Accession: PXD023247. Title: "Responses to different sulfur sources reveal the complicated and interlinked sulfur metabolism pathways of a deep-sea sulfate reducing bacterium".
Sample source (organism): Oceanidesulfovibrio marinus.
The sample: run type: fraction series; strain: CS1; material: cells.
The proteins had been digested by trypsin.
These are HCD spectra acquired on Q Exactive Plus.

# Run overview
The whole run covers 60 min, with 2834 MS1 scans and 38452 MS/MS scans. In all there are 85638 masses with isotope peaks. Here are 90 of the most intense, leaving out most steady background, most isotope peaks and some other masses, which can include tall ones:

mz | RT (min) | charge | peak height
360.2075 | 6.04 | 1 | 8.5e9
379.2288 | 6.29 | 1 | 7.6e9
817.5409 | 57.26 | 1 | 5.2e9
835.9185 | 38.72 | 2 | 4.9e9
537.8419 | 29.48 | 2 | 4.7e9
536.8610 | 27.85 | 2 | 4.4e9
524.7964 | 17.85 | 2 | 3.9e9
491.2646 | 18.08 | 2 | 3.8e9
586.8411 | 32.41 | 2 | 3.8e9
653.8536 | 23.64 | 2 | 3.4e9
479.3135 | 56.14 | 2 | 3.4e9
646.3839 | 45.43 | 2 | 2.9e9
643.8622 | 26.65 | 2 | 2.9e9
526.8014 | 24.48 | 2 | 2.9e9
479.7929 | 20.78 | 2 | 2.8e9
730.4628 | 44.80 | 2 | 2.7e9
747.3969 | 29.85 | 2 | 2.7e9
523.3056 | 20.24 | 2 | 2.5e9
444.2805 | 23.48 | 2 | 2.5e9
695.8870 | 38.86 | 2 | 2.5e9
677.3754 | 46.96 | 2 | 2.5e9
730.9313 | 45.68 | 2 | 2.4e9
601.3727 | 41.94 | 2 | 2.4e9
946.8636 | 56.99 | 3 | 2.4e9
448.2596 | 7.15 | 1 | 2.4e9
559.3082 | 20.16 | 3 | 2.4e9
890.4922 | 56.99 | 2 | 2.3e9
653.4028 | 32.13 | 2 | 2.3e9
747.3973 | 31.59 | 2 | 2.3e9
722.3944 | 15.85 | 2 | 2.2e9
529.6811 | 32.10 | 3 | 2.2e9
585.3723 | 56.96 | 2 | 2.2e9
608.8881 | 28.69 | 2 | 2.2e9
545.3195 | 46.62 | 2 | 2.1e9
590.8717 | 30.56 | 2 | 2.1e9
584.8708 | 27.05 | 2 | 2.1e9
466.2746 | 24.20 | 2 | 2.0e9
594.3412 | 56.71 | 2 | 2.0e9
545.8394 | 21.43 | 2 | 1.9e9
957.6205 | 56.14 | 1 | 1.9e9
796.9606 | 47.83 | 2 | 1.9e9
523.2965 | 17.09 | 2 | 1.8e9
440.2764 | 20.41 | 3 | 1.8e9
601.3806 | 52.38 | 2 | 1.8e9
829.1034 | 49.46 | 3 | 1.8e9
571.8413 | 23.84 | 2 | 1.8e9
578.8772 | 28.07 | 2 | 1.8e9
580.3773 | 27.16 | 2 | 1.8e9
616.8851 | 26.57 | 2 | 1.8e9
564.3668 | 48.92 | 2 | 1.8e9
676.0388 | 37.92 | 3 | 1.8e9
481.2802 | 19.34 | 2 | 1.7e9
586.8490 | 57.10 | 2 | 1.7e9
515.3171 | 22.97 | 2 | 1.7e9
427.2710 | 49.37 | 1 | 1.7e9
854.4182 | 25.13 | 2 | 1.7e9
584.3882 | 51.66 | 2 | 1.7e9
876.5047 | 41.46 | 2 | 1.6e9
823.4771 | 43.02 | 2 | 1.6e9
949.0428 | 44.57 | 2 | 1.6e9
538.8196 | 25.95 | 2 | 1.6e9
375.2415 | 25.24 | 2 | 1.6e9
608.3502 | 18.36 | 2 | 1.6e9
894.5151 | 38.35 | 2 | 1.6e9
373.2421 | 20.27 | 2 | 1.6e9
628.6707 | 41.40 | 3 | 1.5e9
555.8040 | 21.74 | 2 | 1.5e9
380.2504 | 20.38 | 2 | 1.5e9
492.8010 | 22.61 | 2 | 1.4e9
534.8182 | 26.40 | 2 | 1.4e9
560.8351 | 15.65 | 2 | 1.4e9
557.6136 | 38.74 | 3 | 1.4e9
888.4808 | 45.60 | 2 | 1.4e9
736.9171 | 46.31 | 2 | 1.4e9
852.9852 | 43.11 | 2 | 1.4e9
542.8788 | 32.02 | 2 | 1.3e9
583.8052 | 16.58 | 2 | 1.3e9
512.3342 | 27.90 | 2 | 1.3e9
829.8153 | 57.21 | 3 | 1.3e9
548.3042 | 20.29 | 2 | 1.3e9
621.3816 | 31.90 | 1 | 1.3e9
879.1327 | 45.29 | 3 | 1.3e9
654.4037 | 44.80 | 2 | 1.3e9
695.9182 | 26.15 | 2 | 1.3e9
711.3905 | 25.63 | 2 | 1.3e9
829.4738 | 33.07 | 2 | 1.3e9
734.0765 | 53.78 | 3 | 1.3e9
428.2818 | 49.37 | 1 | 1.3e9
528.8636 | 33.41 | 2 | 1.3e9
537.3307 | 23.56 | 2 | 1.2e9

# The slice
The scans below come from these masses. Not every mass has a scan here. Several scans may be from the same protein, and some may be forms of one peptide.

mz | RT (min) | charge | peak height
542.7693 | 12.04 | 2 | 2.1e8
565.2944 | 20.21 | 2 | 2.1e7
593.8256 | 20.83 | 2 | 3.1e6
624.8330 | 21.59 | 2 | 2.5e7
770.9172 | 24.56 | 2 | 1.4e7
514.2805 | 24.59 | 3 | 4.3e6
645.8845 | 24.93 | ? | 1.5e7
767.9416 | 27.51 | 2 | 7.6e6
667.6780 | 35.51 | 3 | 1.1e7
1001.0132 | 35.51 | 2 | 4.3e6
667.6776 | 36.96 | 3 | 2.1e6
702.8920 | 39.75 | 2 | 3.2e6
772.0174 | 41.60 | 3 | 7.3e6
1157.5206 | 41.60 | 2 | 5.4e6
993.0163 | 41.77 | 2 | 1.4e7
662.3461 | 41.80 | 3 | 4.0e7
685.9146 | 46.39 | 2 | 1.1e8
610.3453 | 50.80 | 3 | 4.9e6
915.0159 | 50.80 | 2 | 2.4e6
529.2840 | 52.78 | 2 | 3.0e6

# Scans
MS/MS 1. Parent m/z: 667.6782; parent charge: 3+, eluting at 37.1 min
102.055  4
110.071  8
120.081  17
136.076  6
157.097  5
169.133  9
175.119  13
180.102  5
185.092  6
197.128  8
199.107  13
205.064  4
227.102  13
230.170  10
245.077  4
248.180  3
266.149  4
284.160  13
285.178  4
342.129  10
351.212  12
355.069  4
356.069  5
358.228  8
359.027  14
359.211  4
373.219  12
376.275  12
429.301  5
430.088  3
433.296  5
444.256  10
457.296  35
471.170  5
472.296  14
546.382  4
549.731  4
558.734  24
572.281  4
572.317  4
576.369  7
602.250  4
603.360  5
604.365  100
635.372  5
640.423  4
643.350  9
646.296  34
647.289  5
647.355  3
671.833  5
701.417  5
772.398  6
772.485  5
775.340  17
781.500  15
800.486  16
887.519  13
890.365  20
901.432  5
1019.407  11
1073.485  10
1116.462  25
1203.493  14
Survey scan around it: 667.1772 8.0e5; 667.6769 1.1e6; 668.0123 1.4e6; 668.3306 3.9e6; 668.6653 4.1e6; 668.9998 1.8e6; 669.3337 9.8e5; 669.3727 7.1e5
Call: [+229.1629]-ELPVLM[+15.9949]GDEEAQAPTR
Reliability: 0.99
Fragment annotation: b5 (781.50); b2 (472.30); y11-NH3 (1203.49); y1 (175.12); y3 (373.22); y10 (1073.49); y4 (444.26); cleaved tag (230.17); y6 (643.35); y7 (772.40); y8 (901.43); b1 (359.21); y11-NH3(2+) (602.25); imm E (102.06); y5 (572.32)
Likely interfering peptide: [+229.1629]-GAVFPVSPEDEPNMER [z=3] - b2 (358.23); b3 (457.30); b4 (604.37); y5 (646.30); b5 (701.42); y6 (775.34); b6 (800.49); b7 (887.52); y7 (890.37); y8 (1019.41); y9 (1116.46)

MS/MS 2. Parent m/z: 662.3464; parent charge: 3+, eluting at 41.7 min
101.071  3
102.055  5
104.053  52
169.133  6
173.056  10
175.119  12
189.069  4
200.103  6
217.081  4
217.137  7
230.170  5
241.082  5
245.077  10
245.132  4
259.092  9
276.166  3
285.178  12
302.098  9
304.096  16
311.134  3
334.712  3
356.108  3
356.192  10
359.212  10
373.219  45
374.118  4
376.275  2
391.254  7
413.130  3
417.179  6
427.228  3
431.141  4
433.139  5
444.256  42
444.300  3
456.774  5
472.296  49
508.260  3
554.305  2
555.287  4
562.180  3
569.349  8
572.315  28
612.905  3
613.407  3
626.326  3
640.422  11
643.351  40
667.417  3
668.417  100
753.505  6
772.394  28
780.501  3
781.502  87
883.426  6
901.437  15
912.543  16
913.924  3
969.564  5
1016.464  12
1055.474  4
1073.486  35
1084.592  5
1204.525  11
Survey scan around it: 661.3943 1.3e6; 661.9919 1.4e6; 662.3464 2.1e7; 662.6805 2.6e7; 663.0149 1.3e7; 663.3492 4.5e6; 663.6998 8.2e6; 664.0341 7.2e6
Relative to scan 1, the neutral mass is about 16.00 Da lighter. Recurring here: that scan's y1, y3, y4, y5, y6, y7, y8 and y10.
Call: [+229.1629]-ELPVLMGDEEAQAPTR
Reliability: 0.99
Fragment annotation: b4 (668.42); b5 (781.50); imm M (104.05); b2 (472.30); y3 (373.22); y4 (444.26); y6 (643.35); y10 (1073.49); y5 (572.32); y7 (772.39); b6 (912.54); MGD internal (304.10); y8 (901.44); y1 (175.12); y9 (1016.46); y11 (1204.53); a4 (640.42); y3-NH3 (356.19); GD internal (173.06); b1 (359.21); DE internal (245.08); EE internal (259.09); GDE internal (302.10); b3 (569.35); LM-CO internal (217.14); a5 (753.51); AQ internal (200.10); LMGD internal (417.18); y8-H2O (883.43); cleaved tag (230.17); imm E (102.06); b8 (1084.59); b7 (969.56); EE-H2O internal (241.08); MGDE internal (433.14); DE-CO internal (217.08); LM internal (245.13); GDEE internal (431.14); y10-H2O (1055.47); MG internal (189.07); DEE internal (374.12); y5-NH3 (555.29); y4-NH3 (427.23); y6-NH3 (626.33); a2 (444.30); y2 (276.17); imm Q (101.07); DEE-H2O internal (356.11); y5-H2O (554.31)

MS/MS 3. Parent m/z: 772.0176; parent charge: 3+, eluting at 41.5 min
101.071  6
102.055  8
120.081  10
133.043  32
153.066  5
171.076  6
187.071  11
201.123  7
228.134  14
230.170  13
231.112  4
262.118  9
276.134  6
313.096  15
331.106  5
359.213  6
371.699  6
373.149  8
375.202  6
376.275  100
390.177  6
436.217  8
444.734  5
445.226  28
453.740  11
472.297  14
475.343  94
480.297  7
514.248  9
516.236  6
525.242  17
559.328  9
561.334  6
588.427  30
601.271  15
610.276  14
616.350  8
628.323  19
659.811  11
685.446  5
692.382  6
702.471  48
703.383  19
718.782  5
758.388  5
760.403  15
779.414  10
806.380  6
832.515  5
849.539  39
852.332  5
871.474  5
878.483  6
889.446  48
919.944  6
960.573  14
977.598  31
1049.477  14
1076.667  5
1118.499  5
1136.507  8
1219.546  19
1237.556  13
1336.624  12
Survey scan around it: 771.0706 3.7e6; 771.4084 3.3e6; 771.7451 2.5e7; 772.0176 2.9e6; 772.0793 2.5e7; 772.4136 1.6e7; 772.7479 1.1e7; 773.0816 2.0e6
Call: [+229.1629]-AYLDSVPEDGWC[+57.0215]EDC[+57.0215]LR
Reliability: 0.90
Fragment annotation: imm C(cam) (133.04); cleaved tag (230.17); b5 (779.41); imm E (102.06); b6 (878.48); b4 (692.38); y6 (852.33); y11(2+) (718.78)
Likely interfering peptide: [+229.1629]-EISGSGEC[+57.0215]STVQFNLVK[+229.1629] [z=3] - y1 (376.28); b2 (472.30); y2 (475.34); b3 (559.33); y3 (588.43); b4 (616.35); y4 (702.47); b5 (703.38); b6 (760.40); y5 (849.54); b7 (889.45); y6 (977.60); b8 (1049.48); y7 (1076.67); b9 (1136.51); b10 (1237.56); b11 (1336.62)

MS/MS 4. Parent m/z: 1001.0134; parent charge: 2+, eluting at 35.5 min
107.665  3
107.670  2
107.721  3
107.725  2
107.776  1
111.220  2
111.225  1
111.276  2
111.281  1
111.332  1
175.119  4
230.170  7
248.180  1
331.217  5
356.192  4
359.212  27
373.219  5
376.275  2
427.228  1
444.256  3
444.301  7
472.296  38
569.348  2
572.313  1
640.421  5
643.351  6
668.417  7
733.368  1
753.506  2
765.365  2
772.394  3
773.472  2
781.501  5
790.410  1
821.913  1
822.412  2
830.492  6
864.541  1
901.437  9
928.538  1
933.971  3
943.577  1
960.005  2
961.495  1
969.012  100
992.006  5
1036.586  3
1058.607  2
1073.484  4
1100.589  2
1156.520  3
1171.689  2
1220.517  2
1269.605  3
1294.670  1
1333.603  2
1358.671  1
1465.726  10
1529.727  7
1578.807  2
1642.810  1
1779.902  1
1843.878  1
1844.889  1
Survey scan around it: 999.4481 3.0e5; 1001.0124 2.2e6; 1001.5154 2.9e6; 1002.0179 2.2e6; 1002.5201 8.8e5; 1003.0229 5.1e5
Same neutral mass as scan 1, at another charge, but 2 min earlier. Shared peaks include scan 1's y1, y3, y4, y5, y6, y7, y8 and y10.
Call: [+229.1629]-ELPVLM[+15.9949]GDEEAQAPTR
Reliability: 0.99
Fragment annotation: parent-CH4SO(2+) (969.01); b2 (472.30); b1 (359.21); y14-CH4SO (1465.73); y8 (901.44); a2 (444.30); b4 (668.42); cleaved tag (230.17); y14 (1529.73); y6 (643.35); b5 (781.50); y3 (373.22); a4 (640.42); parent-H2O(2+) (992.01); a1 (331.22); y10 (1073.48); y3-NH3 (356.19); y1 (175.12); y11-CH4SO (1156.52); y4 (444.26); b8-CH4SO (1036.59); y12-CH4SO (1269.61); y7 (772.39); y15-CH4SO (1578.81); b8 (1100.59); b3 (569.35); y12 (1333.60); y11 (1220.52); a5 (753.51); y15(2+) isotope (822.41); y14(2+) (765.37); b6-CH4SO (864.54); y4-NH3 (427.23); b6 (928.54); b10 (1358.67); y15(2+) (821.91); y15 (1642.81); y14-CH4SO(2+) (733.37); y5 (572.31); b10-CH4SO (1294.67)

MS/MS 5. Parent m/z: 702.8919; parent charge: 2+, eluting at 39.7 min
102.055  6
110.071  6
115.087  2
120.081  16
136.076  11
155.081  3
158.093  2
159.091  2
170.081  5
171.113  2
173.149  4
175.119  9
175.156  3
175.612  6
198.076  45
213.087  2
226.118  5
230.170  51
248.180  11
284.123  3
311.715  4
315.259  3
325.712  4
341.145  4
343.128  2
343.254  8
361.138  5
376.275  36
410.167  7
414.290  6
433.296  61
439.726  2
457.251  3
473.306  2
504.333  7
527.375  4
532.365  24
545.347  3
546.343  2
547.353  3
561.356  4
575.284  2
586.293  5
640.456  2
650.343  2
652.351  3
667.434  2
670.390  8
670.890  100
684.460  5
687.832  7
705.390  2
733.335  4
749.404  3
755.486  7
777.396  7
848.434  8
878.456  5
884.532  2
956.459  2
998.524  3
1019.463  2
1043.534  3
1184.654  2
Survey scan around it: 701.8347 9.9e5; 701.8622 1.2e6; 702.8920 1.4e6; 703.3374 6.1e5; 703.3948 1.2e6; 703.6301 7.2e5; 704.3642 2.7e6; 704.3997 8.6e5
Call: [+229.1629]-LAILDEAGM[+15.9949]AR
Reliability: 0.75
Runners-up: none of these [0.25]
Fragment annotation: parent-CH4SO(2+) (670.89); cleaved tag (230.17); y1 (175.12); b1 (343.25); b5 (755.49); b2 (414.29); imm E (102.06); y6-CH4SO (586.29); b3 (527.38); a1 (315.26); y10-CH4SO (998.52); y5-CH4SO (457.25); b6 (884.53); b4 (640.46); y1-NH3 (158.09)

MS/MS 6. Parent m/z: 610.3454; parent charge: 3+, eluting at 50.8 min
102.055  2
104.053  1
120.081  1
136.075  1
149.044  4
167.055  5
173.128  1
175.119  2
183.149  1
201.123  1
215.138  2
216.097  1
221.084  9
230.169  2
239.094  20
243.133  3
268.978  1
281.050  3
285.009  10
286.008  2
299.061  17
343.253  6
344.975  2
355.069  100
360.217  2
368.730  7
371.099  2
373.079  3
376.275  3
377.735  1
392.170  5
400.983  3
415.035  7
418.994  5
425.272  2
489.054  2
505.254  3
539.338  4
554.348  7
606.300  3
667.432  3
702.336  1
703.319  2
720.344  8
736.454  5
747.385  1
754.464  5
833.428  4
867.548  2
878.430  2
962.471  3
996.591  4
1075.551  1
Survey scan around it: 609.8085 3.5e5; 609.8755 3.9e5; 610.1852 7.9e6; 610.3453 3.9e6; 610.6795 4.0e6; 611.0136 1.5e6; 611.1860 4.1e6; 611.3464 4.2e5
Call: [+229.1629]-IPNLSLEINTLGC[+57.0215]R
Reliability: 0.99
Fragment annotation: y6 (720.34); b3 (554.35); b1 (343.25); b5-H2O (736.45); y3 (392.17); b5 (754.46); b7 (996.59); y7 (833.43); b4 (667.43); y4 (505.25); y5 (606.30); y8 (962.47); y1 (175.12); b6 (867.55); imm E (102.06); cleaved tag (230.17); y6-NH3 (703.32); y9 (1075.55); y6-H2O (702.34)

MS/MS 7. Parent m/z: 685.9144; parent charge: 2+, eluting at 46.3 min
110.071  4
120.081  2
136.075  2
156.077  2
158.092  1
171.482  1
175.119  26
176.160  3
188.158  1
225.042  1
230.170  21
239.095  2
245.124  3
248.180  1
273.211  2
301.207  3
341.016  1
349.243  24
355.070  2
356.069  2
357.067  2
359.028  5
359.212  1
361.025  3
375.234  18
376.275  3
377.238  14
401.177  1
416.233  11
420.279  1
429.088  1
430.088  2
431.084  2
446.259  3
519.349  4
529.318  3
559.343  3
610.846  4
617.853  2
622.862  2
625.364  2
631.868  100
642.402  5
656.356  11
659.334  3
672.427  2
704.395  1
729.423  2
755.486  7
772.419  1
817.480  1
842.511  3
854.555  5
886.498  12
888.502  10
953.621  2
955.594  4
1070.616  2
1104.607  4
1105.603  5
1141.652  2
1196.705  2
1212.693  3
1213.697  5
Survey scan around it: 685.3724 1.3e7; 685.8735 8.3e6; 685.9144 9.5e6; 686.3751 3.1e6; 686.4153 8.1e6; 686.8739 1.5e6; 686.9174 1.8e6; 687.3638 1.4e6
Call: no reliable match

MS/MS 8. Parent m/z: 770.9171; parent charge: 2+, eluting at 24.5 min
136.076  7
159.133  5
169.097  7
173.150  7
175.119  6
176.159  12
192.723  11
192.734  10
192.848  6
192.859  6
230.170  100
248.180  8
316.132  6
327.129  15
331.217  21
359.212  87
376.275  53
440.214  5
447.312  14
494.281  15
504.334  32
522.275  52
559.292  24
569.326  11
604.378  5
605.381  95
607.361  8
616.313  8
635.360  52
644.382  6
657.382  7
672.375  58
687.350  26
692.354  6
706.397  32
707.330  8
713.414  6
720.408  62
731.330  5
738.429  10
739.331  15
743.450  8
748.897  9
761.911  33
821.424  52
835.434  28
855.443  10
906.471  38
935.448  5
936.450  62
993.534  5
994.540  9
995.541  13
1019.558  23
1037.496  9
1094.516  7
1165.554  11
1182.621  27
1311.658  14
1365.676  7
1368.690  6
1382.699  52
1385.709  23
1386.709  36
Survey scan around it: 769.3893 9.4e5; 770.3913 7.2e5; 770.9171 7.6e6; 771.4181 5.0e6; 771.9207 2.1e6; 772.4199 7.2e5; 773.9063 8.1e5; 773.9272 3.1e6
Call: [+229.1629]-EYLADDTGAK[+229.1629]
Reliability: 0.99
Fragment annotation: cleaved tag (230.17); y4 (605.38); b1 (359.21); b6 (936.45); y5 (720.41); y1 (376.28); b2 (522.28); b5 (821.42); b3 (635.36); y7 (906.47); parent-H2O(2+) (761.91); b4 (706.40); y3 (504.33); y6 (835.43); y9 (1182.62); y8 (1019.56); a1 (331.22); a2 (494.28); y2 (447.31); b9 (1165.55); b7 (1037.50); a3 (607.36); imm Y (136.08); b8 (1094.52)

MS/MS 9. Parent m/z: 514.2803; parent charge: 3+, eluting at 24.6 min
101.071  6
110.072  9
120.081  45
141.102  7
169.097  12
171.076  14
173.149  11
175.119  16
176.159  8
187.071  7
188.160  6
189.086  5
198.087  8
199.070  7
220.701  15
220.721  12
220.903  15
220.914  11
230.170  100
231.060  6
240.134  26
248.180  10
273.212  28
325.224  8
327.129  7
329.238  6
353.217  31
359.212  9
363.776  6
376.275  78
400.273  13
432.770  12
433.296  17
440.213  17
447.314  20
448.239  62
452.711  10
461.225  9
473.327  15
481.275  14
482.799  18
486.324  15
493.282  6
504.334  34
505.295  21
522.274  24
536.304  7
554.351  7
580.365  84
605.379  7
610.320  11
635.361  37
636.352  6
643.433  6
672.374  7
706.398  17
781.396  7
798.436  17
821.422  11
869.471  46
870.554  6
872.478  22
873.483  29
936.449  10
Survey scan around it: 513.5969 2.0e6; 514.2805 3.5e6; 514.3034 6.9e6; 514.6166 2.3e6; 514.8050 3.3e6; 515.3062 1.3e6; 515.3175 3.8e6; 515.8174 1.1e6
The same neutral mass as scan 8, in a different charge state and at about the same time. Shared peaks include scan 8's b3, b4, b5, b6, y1, y2, y3 and y4.
Call: [+229.1629]-EYLADDTGAK[+229.1629]
Reliability: 0.99
Fragment annotation: cleaved tag (230.17); y1 (376.28); b3 (635.36); y3 (504.33); b2 (522.27); y2 (447.31); b4 (706.40); y3-H2O (486.32); b5 (821.42); b6 (936.45); b1 (359.21); y4 (605.38)

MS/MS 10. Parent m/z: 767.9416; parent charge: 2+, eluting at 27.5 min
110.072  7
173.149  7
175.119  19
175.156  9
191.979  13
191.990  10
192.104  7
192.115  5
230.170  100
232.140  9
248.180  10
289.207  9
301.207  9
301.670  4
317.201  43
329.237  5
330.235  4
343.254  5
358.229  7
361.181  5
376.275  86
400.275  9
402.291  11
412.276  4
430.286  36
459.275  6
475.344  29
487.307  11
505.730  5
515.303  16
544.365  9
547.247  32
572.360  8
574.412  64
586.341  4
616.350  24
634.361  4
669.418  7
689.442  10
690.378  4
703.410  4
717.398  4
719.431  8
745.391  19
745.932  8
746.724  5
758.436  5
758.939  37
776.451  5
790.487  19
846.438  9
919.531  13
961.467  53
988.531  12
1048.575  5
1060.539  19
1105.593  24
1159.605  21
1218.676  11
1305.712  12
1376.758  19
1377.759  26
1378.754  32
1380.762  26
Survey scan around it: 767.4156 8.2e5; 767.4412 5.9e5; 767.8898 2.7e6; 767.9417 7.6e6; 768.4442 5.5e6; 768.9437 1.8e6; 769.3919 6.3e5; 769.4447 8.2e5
Call: [+229.1629]-SIGEETDVVK[+229.1629]
Reliability: 0.99
Fragment annotation: cleaved tag (230.17); y1 (376.28); y3 (574.41); b7 (961.47); b1 (317.20); parent-H2O(2+) (758.94); b2 (430.29); y2 (475.34); b4 (616.35); y8 (1105.59); b9 (1159.61); b8 (1060.54); y5 (790.49); b5 (745.39); y6 (919.53); b3 (487.31); a2 (402.29); y9 (1218.68); y4 (689.44); a1 (289.21); b6 (846.44); y7 (1048.58); b2-H2O (412.28); a5 (717.40)

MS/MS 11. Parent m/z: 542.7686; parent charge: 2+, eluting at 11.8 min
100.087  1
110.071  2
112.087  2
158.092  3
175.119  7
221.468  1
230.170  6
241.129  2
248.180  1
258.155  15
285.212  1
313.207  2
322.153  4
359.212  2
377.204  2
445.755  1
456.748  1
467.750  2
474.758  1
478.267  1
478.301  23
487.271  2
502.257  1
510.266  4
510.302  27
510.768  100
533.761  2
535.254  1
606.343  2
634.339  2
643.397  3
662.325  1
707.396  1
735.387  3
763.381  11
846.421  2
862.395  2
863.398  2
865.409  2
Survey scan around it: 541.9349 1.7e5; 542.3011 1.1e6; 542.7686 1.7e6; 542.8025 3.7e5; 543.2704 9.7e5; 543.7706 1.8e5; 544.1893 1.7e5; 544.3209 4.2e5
Call: unidentified

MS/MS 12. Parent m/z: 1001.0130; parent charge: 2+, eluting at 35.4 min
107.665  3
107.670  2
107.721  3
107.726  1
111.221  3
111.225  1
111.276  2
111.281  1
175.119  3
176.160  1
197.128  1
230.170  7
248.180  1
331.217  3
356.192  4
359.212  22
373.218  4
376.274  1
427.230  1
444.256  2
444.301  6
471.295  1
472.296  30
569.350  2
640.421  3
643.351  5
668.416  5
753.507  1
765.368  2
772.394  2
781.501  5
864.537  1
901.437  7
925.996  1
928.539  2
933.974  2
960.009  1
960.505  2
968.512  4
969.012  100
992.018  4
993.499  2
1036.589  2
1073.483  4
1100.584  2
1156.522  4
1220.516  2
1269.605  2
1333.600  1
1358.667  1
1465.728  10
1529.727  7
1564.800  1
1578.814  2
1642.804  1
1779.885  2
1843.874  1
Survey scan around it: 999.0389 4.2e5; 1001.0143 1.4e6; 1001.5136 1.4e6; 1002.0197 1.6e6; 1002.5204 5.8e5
The same precursor as scan 4 and at about the same time. Shared peaks include scan 4's y7, y8, y10, y11, y12, y14, y14(2+) and y15.
Call: [+229.1629]-ELPVLM[+15.9949]GDEEAQAPTR
Reliability: 0.99
Fragment annotation: parent-CH4SO(2+) (969.01); b2 (472.30); b1 (359.21); y14-CH4SO (1465.73); y8 (901.44); y14 (1529.73); cleaved tag (230.17); a2 (444.30); b4 (668.42); b5 (781.50); y6 (643.35); y3 (373.22); y10 (1073.48); y3-NH3 (356.19); y11-CH4SO (1156.52); a4 (640.42); a1 (331.22); y1 (175.12); y4 (444.26); y7 (772.39); b8-CH4SO (1036.59); y15-CH4SO (1578.81); b8 (1100.58); b3 (569.35); y11 (1220.52); y14(2+) (765.37); y12-CH4SO (1269.61); b6 (928.54); a5 (753.51); y15 (1642.80); b6-CH4SO (864.54); y12 (1333.60); b13-CH4SO (1564.80); PV internal (197.13); y4-NH3 (427.23); b10 (1358.67)

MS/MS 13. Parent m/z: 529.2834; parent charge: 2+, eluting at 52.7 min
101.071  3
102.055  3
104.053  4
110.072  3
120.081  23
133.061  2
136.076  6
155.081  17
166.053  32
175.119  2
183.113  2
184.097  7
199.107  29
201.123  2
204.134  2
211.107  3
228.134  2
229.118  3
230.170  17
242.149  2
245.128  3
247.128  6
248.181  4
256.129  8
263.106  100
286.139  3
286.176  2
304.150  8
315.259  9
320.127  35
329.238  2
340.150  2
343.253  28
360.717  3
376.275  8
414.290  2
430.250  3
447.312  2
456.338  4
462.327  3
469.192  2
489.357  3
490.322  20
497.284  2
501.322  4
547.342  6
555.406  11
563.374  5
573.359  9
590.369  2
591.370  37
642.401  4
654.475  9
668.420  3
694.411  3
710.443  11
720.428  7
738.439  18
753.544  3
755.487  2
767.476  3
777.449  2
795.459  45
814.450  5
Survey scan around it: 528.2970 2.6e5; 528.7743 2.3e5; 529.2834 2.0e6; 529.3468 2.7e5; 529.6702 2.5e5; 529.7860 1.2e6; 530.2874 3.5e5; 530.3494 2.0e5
Call: [+229.1629]-LFTFGPM[+15.9949]
Reliability: 0.99
Fragment annotation: y2 (263.11); b5 (795.46); b3 (591.37); y3 (320.13); y1 (166.05); y2-CH4SO (199.11); b1 (343.25); imm F (120.08); b2 (490.32); b4 (738.44); GP internal (155.08); cleaved tag (230.17); a4 (710.44); a1 (315.26); b3-H2O (573.36); y3-CH4SO (256.13); b4-H2O (720.43); a3 (563.37); imm M (104.05); y1-CH4SO (102.06); a2 (462.33); parent-CH4SO(2+) (497.28); b5-H2O (777.45)

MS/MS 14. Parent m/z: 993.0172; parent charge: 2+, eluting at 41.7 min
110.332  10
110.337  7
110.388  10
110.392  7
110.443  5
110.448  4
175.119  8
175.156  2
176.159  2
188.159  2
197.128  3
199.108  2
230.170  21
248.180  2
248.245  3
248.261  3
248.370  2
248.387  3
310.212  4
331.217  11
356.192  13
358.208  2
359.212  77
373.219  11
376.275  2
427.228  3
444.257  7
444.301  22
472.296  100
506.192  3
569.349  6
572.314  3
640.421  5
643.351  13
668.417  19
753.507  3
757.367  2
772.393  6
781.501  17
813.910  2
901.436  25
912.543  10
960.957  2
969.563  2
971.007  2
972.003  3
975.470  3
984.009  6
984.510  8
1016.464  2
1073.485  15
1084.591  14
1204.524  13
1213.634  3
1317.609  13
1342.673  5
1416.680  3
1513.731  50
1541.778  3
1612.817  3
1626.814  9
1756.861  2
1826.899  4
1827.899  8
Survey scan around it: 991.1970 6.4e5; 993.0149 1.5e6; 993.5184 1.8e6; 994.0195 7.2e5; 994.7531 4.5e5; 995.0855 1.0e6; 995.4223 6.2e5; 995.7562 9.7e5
Same neutral mass as scan 2, at another charge and at about the same time. Recurring here: scan 2's y4, y5, y6, y7, y8, y9, y10 and y11.
Call: [+229.1629]-ELPVLMGDEEAQAPTR
Reliability: 0.99
Fragment annotation: b2 (472.30); b1 (359.21); y14 (1513.73); y8 (901.44); a2 (444.30); cleaved tag (230.17); b4 (668.42); b5 (781.50); y10 (1073.49); b8 (1084.59); y6 (643.35); y11 (1204.52); y3-NH3 (356.19); y12 (1317.61); a1 (331.22); y3 (373.22); b6 (912.54); y15 (1626.81); parent-H2O(2+) isotope (984.51); y1 (175.12); y4 (444.26); y7 (772.39); b3 (569.35); parent-H2O(2+) (984.01); a4 (640.42); b10 (1342.67); LPV internal (310.21); b13 (1612.82); y13 (1416.68); y4-NH3 (427.23); y5 (572.31); b12 (1541.78); PV internal (197.13); a5 (753.51); b9 (1213.63); y15(2+) (813.91); y9 (1016.46); b7 (969.56); y14(2+) (757.37); PT internal (199.11)

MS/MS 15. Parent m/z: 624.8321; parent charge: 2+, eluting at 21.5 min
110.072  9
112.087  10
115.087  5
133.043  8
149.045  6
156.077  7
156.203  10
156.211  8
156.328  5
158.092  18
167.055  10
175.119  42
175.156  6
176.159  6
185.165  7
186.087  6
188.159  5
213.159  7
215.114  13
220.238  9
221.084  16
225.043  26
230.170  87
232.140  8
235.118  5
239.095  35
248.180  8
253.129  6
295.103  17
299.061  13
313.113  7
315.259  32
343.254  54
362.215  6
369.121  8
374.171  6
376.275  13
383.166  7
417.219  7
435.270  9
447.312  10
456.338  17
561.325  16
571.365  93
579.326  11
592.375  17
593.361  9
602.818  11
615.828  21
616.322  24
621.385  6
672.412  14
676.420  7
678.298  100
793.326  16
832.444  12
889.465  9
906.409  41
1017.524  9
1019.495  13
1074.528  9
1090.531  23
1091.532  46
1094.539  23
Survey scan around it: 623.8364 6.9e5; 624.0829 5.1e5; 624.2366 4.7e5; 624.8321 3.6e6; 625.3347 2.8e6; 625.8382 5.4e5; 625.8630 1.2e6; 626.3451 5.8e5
Call: [+229.1629]-ILDTC[+57.0215]GQGR
Reliability: 0.99
Fragment annotation: y6 (678.30); b3 (571.37); cleaved tag (230.17); b1 (343.25); y1 (175.12); y8 (906.41); a1 (315.26); parent-NH3(2+) (616.32); parent-H2O(2+) (615.83); y1-NH3 (158.09); b2 (456.34); y7 (793.33); b4 (672.41); y2-NH3 (215.11); b5 (832.44); imm R-NH3 (112.09); b7 (1017.52); b6 (889.47); imm C(cam) (133.04); y2 (232.14); y4 (417.22); GQ internal (186.09)

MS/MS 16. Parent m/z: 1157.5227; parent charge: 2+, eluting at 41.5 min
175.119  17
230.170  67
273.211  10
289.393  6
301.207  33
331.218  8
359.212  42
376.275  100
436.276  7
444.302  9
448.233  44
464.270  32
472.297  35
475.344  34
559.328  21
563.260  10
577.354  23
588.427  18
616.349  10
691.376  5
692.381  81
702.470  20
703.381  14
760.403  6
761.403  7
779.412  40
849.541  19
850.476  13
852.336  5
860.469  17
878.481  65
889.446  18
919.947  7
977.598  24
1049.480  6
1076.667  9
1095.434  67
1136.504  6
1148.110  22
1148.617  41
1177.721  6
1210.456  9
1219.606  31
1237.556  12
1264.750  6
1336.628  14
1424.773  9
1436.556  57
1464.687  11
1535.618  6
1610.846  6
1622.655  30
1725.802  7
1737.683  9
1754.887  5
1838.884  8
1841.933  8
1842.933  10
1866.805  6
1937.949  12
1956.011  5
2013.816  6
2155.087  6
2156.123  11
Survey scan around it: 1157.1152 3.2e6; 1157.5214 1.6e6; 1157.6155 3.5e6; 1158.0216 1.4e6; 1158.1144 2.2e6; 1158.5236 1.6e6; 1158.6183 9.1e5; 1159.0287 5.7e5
The same neutral mass as scan 3, at another charge and at about the same time. The peaks in common include that scan's b4, b5, b6 and y6.
Call: [+229.1629]-AYLDSVPEDGWC[+57.0215]EDC[+57.0215]LR
Reliability: 0.99
Fragment annotation: b4 (692.38); cleaved tag (230.17); y8 (1095.43); b6 (878.48); y11 (1436.56); y3 (448.23); b5 (779.41); b1 (301.21); b2 (464.27); b9 (1219.61); y13 (1622.66); b3 (577.35); b6-H2O (860.47); y1 (175.12); y4 (563.26); a1 (273.21); y9 (1210.46); y14 (1737.68); b5-H2O (761.40); a2 (436.28); b14 (1866.81); y12 (1535.62); y16 (2013.82); y6 (852.34)
Likely interfering peptide: [+229.1629]-EISGSGEC[+57.0215]STVQFNLVK[+229.1629] [z=2] - y1 (376.28); b2 (472.30); y2 (475.34); b3 (559.33); y3 (588.43); b4 (616.35); y4 (702.47); b5 (703.38); b6 (760.40); y5 (849.54); b7 (889.45); y6 (977.60); b8 (1049.48); y7 (1076.67); b9 (1136.50); b10 (1237.56); y9 (1264.75); b11 (1336.63); y10 (1424.77); b12 (1464.69); y12 (1610.85); b14 (1725.80); y14 (1754.89); b15 (1838.88); y15 (1841.93); b16 (1937.95)

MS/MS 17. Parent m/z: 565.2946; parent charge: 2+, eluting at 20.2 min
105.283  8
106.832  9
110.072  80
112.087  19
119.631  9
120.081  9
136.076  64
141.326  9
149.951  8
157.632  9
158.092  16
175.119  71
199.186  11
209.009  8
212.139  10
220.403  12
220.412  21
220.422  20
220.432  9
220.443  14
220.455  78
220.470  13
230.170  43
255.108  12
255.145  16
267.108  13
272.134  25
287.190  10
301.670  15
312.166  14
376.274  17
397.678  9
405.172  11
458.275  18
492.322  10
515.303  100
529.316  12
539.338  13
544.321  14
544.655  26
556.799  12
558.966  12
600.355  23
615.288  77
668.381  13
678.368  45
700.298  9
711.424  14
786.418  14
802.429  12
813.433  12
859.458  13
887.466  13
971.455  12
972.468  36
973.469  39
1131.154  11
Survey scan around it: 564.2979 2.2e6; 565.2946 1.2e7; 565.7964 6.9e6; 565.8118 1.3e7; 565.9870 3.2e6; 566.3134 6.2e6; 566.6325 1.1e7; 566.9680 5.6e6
Call: [+229.1629]-GLDYYNR
Reliability: 0.85
Runners-up: none of these [0.15]
Fragment annotation: b3 (515.30); y4 (615.29); y1 (175.12); imm Y (136.08); b4 (678.37); cleaved tag (230.17); y2-NH3 (272.13); imm R-NH3 (112.09); y1-NH3 (158.09); b1 (287.19)

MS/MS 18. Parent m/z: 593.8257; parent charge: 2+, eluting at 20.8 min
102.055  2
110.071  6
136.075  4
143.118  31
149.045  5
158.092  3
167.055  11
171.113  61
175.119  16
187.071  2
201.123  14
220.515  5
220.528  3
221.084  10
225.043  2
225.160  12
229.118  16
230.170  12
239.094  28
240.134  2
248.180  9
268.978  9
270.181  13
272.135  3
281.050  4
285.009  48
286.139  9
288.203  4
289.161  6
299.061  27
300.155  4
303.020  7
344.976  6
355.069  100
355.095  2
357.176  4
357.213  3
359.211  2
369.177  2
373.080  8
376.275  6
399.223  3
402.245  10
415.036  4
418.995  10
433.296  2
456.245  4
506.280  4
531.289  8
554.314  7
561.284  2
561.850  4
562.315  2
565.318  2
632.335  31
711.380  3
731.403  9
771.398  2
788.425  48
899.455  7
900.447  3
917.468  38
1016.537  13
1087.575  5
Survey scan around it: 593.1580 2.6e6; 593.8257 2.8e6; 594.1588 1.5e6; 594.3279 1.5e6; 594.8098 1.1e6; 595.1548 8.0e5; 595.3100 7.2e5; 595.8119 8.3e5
Call: VAVEGVTELNR
Reliability: 0.99
Fragment annotation: b2 (171.11); y7 (788.43); y8 (917.47); a2 (143.12); y5 (632.34); VE internal (229.12); y1 (175.12); VT internal (201.12); b3 (270.18); y9 (1016.54); y3 (402.25); VEG internal (286.14); y6 (731.40); y4 (531.29); y8-H2O (899.46); y2 (289.16); y10 (1087.58); ELN internal (357.18); AVE internal (300.16); b5 (456.25); y1-NH3 (158.09); y8-NH3 (900.45); y2-NH3 (272.14); b4 (399.22); imm E (102.06); EG internal (187.07); y7-NH3 (771.40)

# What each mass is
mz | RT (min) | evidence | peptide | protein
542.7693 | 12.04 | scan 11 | unlabelled | -
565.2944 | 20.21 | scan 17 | [+229.1629]-GLDYYNR | hisS
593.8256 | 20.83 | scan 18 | VAVEGVTELNR | tolQ
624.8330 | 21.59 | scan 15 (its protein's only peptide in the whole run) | [+229.1629]-ILDTC[+57.0215]GQGR | rfaE2 (rests on one peptide)
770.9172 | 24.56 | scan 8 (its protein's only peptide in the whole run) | [+229.1629]-EYLADDTGAK[+229.1629] | htpX (rests on one peptide)
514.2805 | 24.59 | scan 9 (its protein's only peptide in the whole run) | [+229.1629]-EYLADDTGAK[+229.1629] | htpX (rests on one peptide)
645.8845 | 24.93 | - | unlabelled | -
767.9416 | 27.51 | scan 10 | [+229.1629]-SIGEETDVVK[+229.1629] | hisS
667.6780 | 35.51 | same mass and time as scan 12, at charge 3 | [+229.1629]-ELPVLM[+15.9949]GDEEAQAPTR | tolQ
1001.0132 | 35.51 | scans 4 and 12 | [+229.1629]-ELPVLM[+15.9949]GDEEAQAPTR | tolQ
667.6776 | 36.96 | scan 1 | [+229.1629]-ELPVLM[+15.9949]GDEEAQAPTR | tolQ
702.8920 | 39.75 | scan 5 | [+229.1629]-LAILDEAGM[+15.9949]AR (uncertain) | hisS, if the peptide is right
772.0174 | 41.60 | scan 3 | [+229.1629]-AYLDSVPEDGWC[+57.0215]EDC[+57.0215]LR | hisS
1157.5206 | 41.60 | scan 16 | [+229.1629]-AYLDSVPEDGWC[+57.0215]EDC[+57.0215]LR | hisS
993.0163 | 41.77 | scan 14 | [+229.1629]-ELPVLMGDEEAQAPTR | tolQ
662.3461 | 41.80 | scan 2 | [+229.1629]-ELPVLMGDEEAQAPTR | tolQ
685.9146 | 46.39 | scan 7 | unlabelled | -
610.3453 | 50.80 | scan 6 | [+229.1629]-IPNLSLEINTLGC[+57.0215]R | hisS
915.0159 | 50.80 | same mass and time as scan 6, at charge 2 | [+229.1629]-IPNLSLEINTLGC[+57.0215]R | hisS
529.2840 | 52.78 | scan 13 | [+229.1629]-LFTFGPM[+15.9949] | hisS

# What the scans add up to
- Scans 1, 2, 4, 12, 14 and 18: 2 peptides of Protein TolQ (tolQ, A0A6P1ZJJ5). These scans cover residues 79-89 and 218-233 of its 243 residues.
- Scans 3, 6, 10, 13, 16 and 17: 5 peptides of Histidine--tRNA ligase (hisS, A0ABX6NHJ6). These scans cover residues 54-63, 105-111, 157-170, 182-198 and 260-266 of its 419 residues. Scan 5 may belong here too.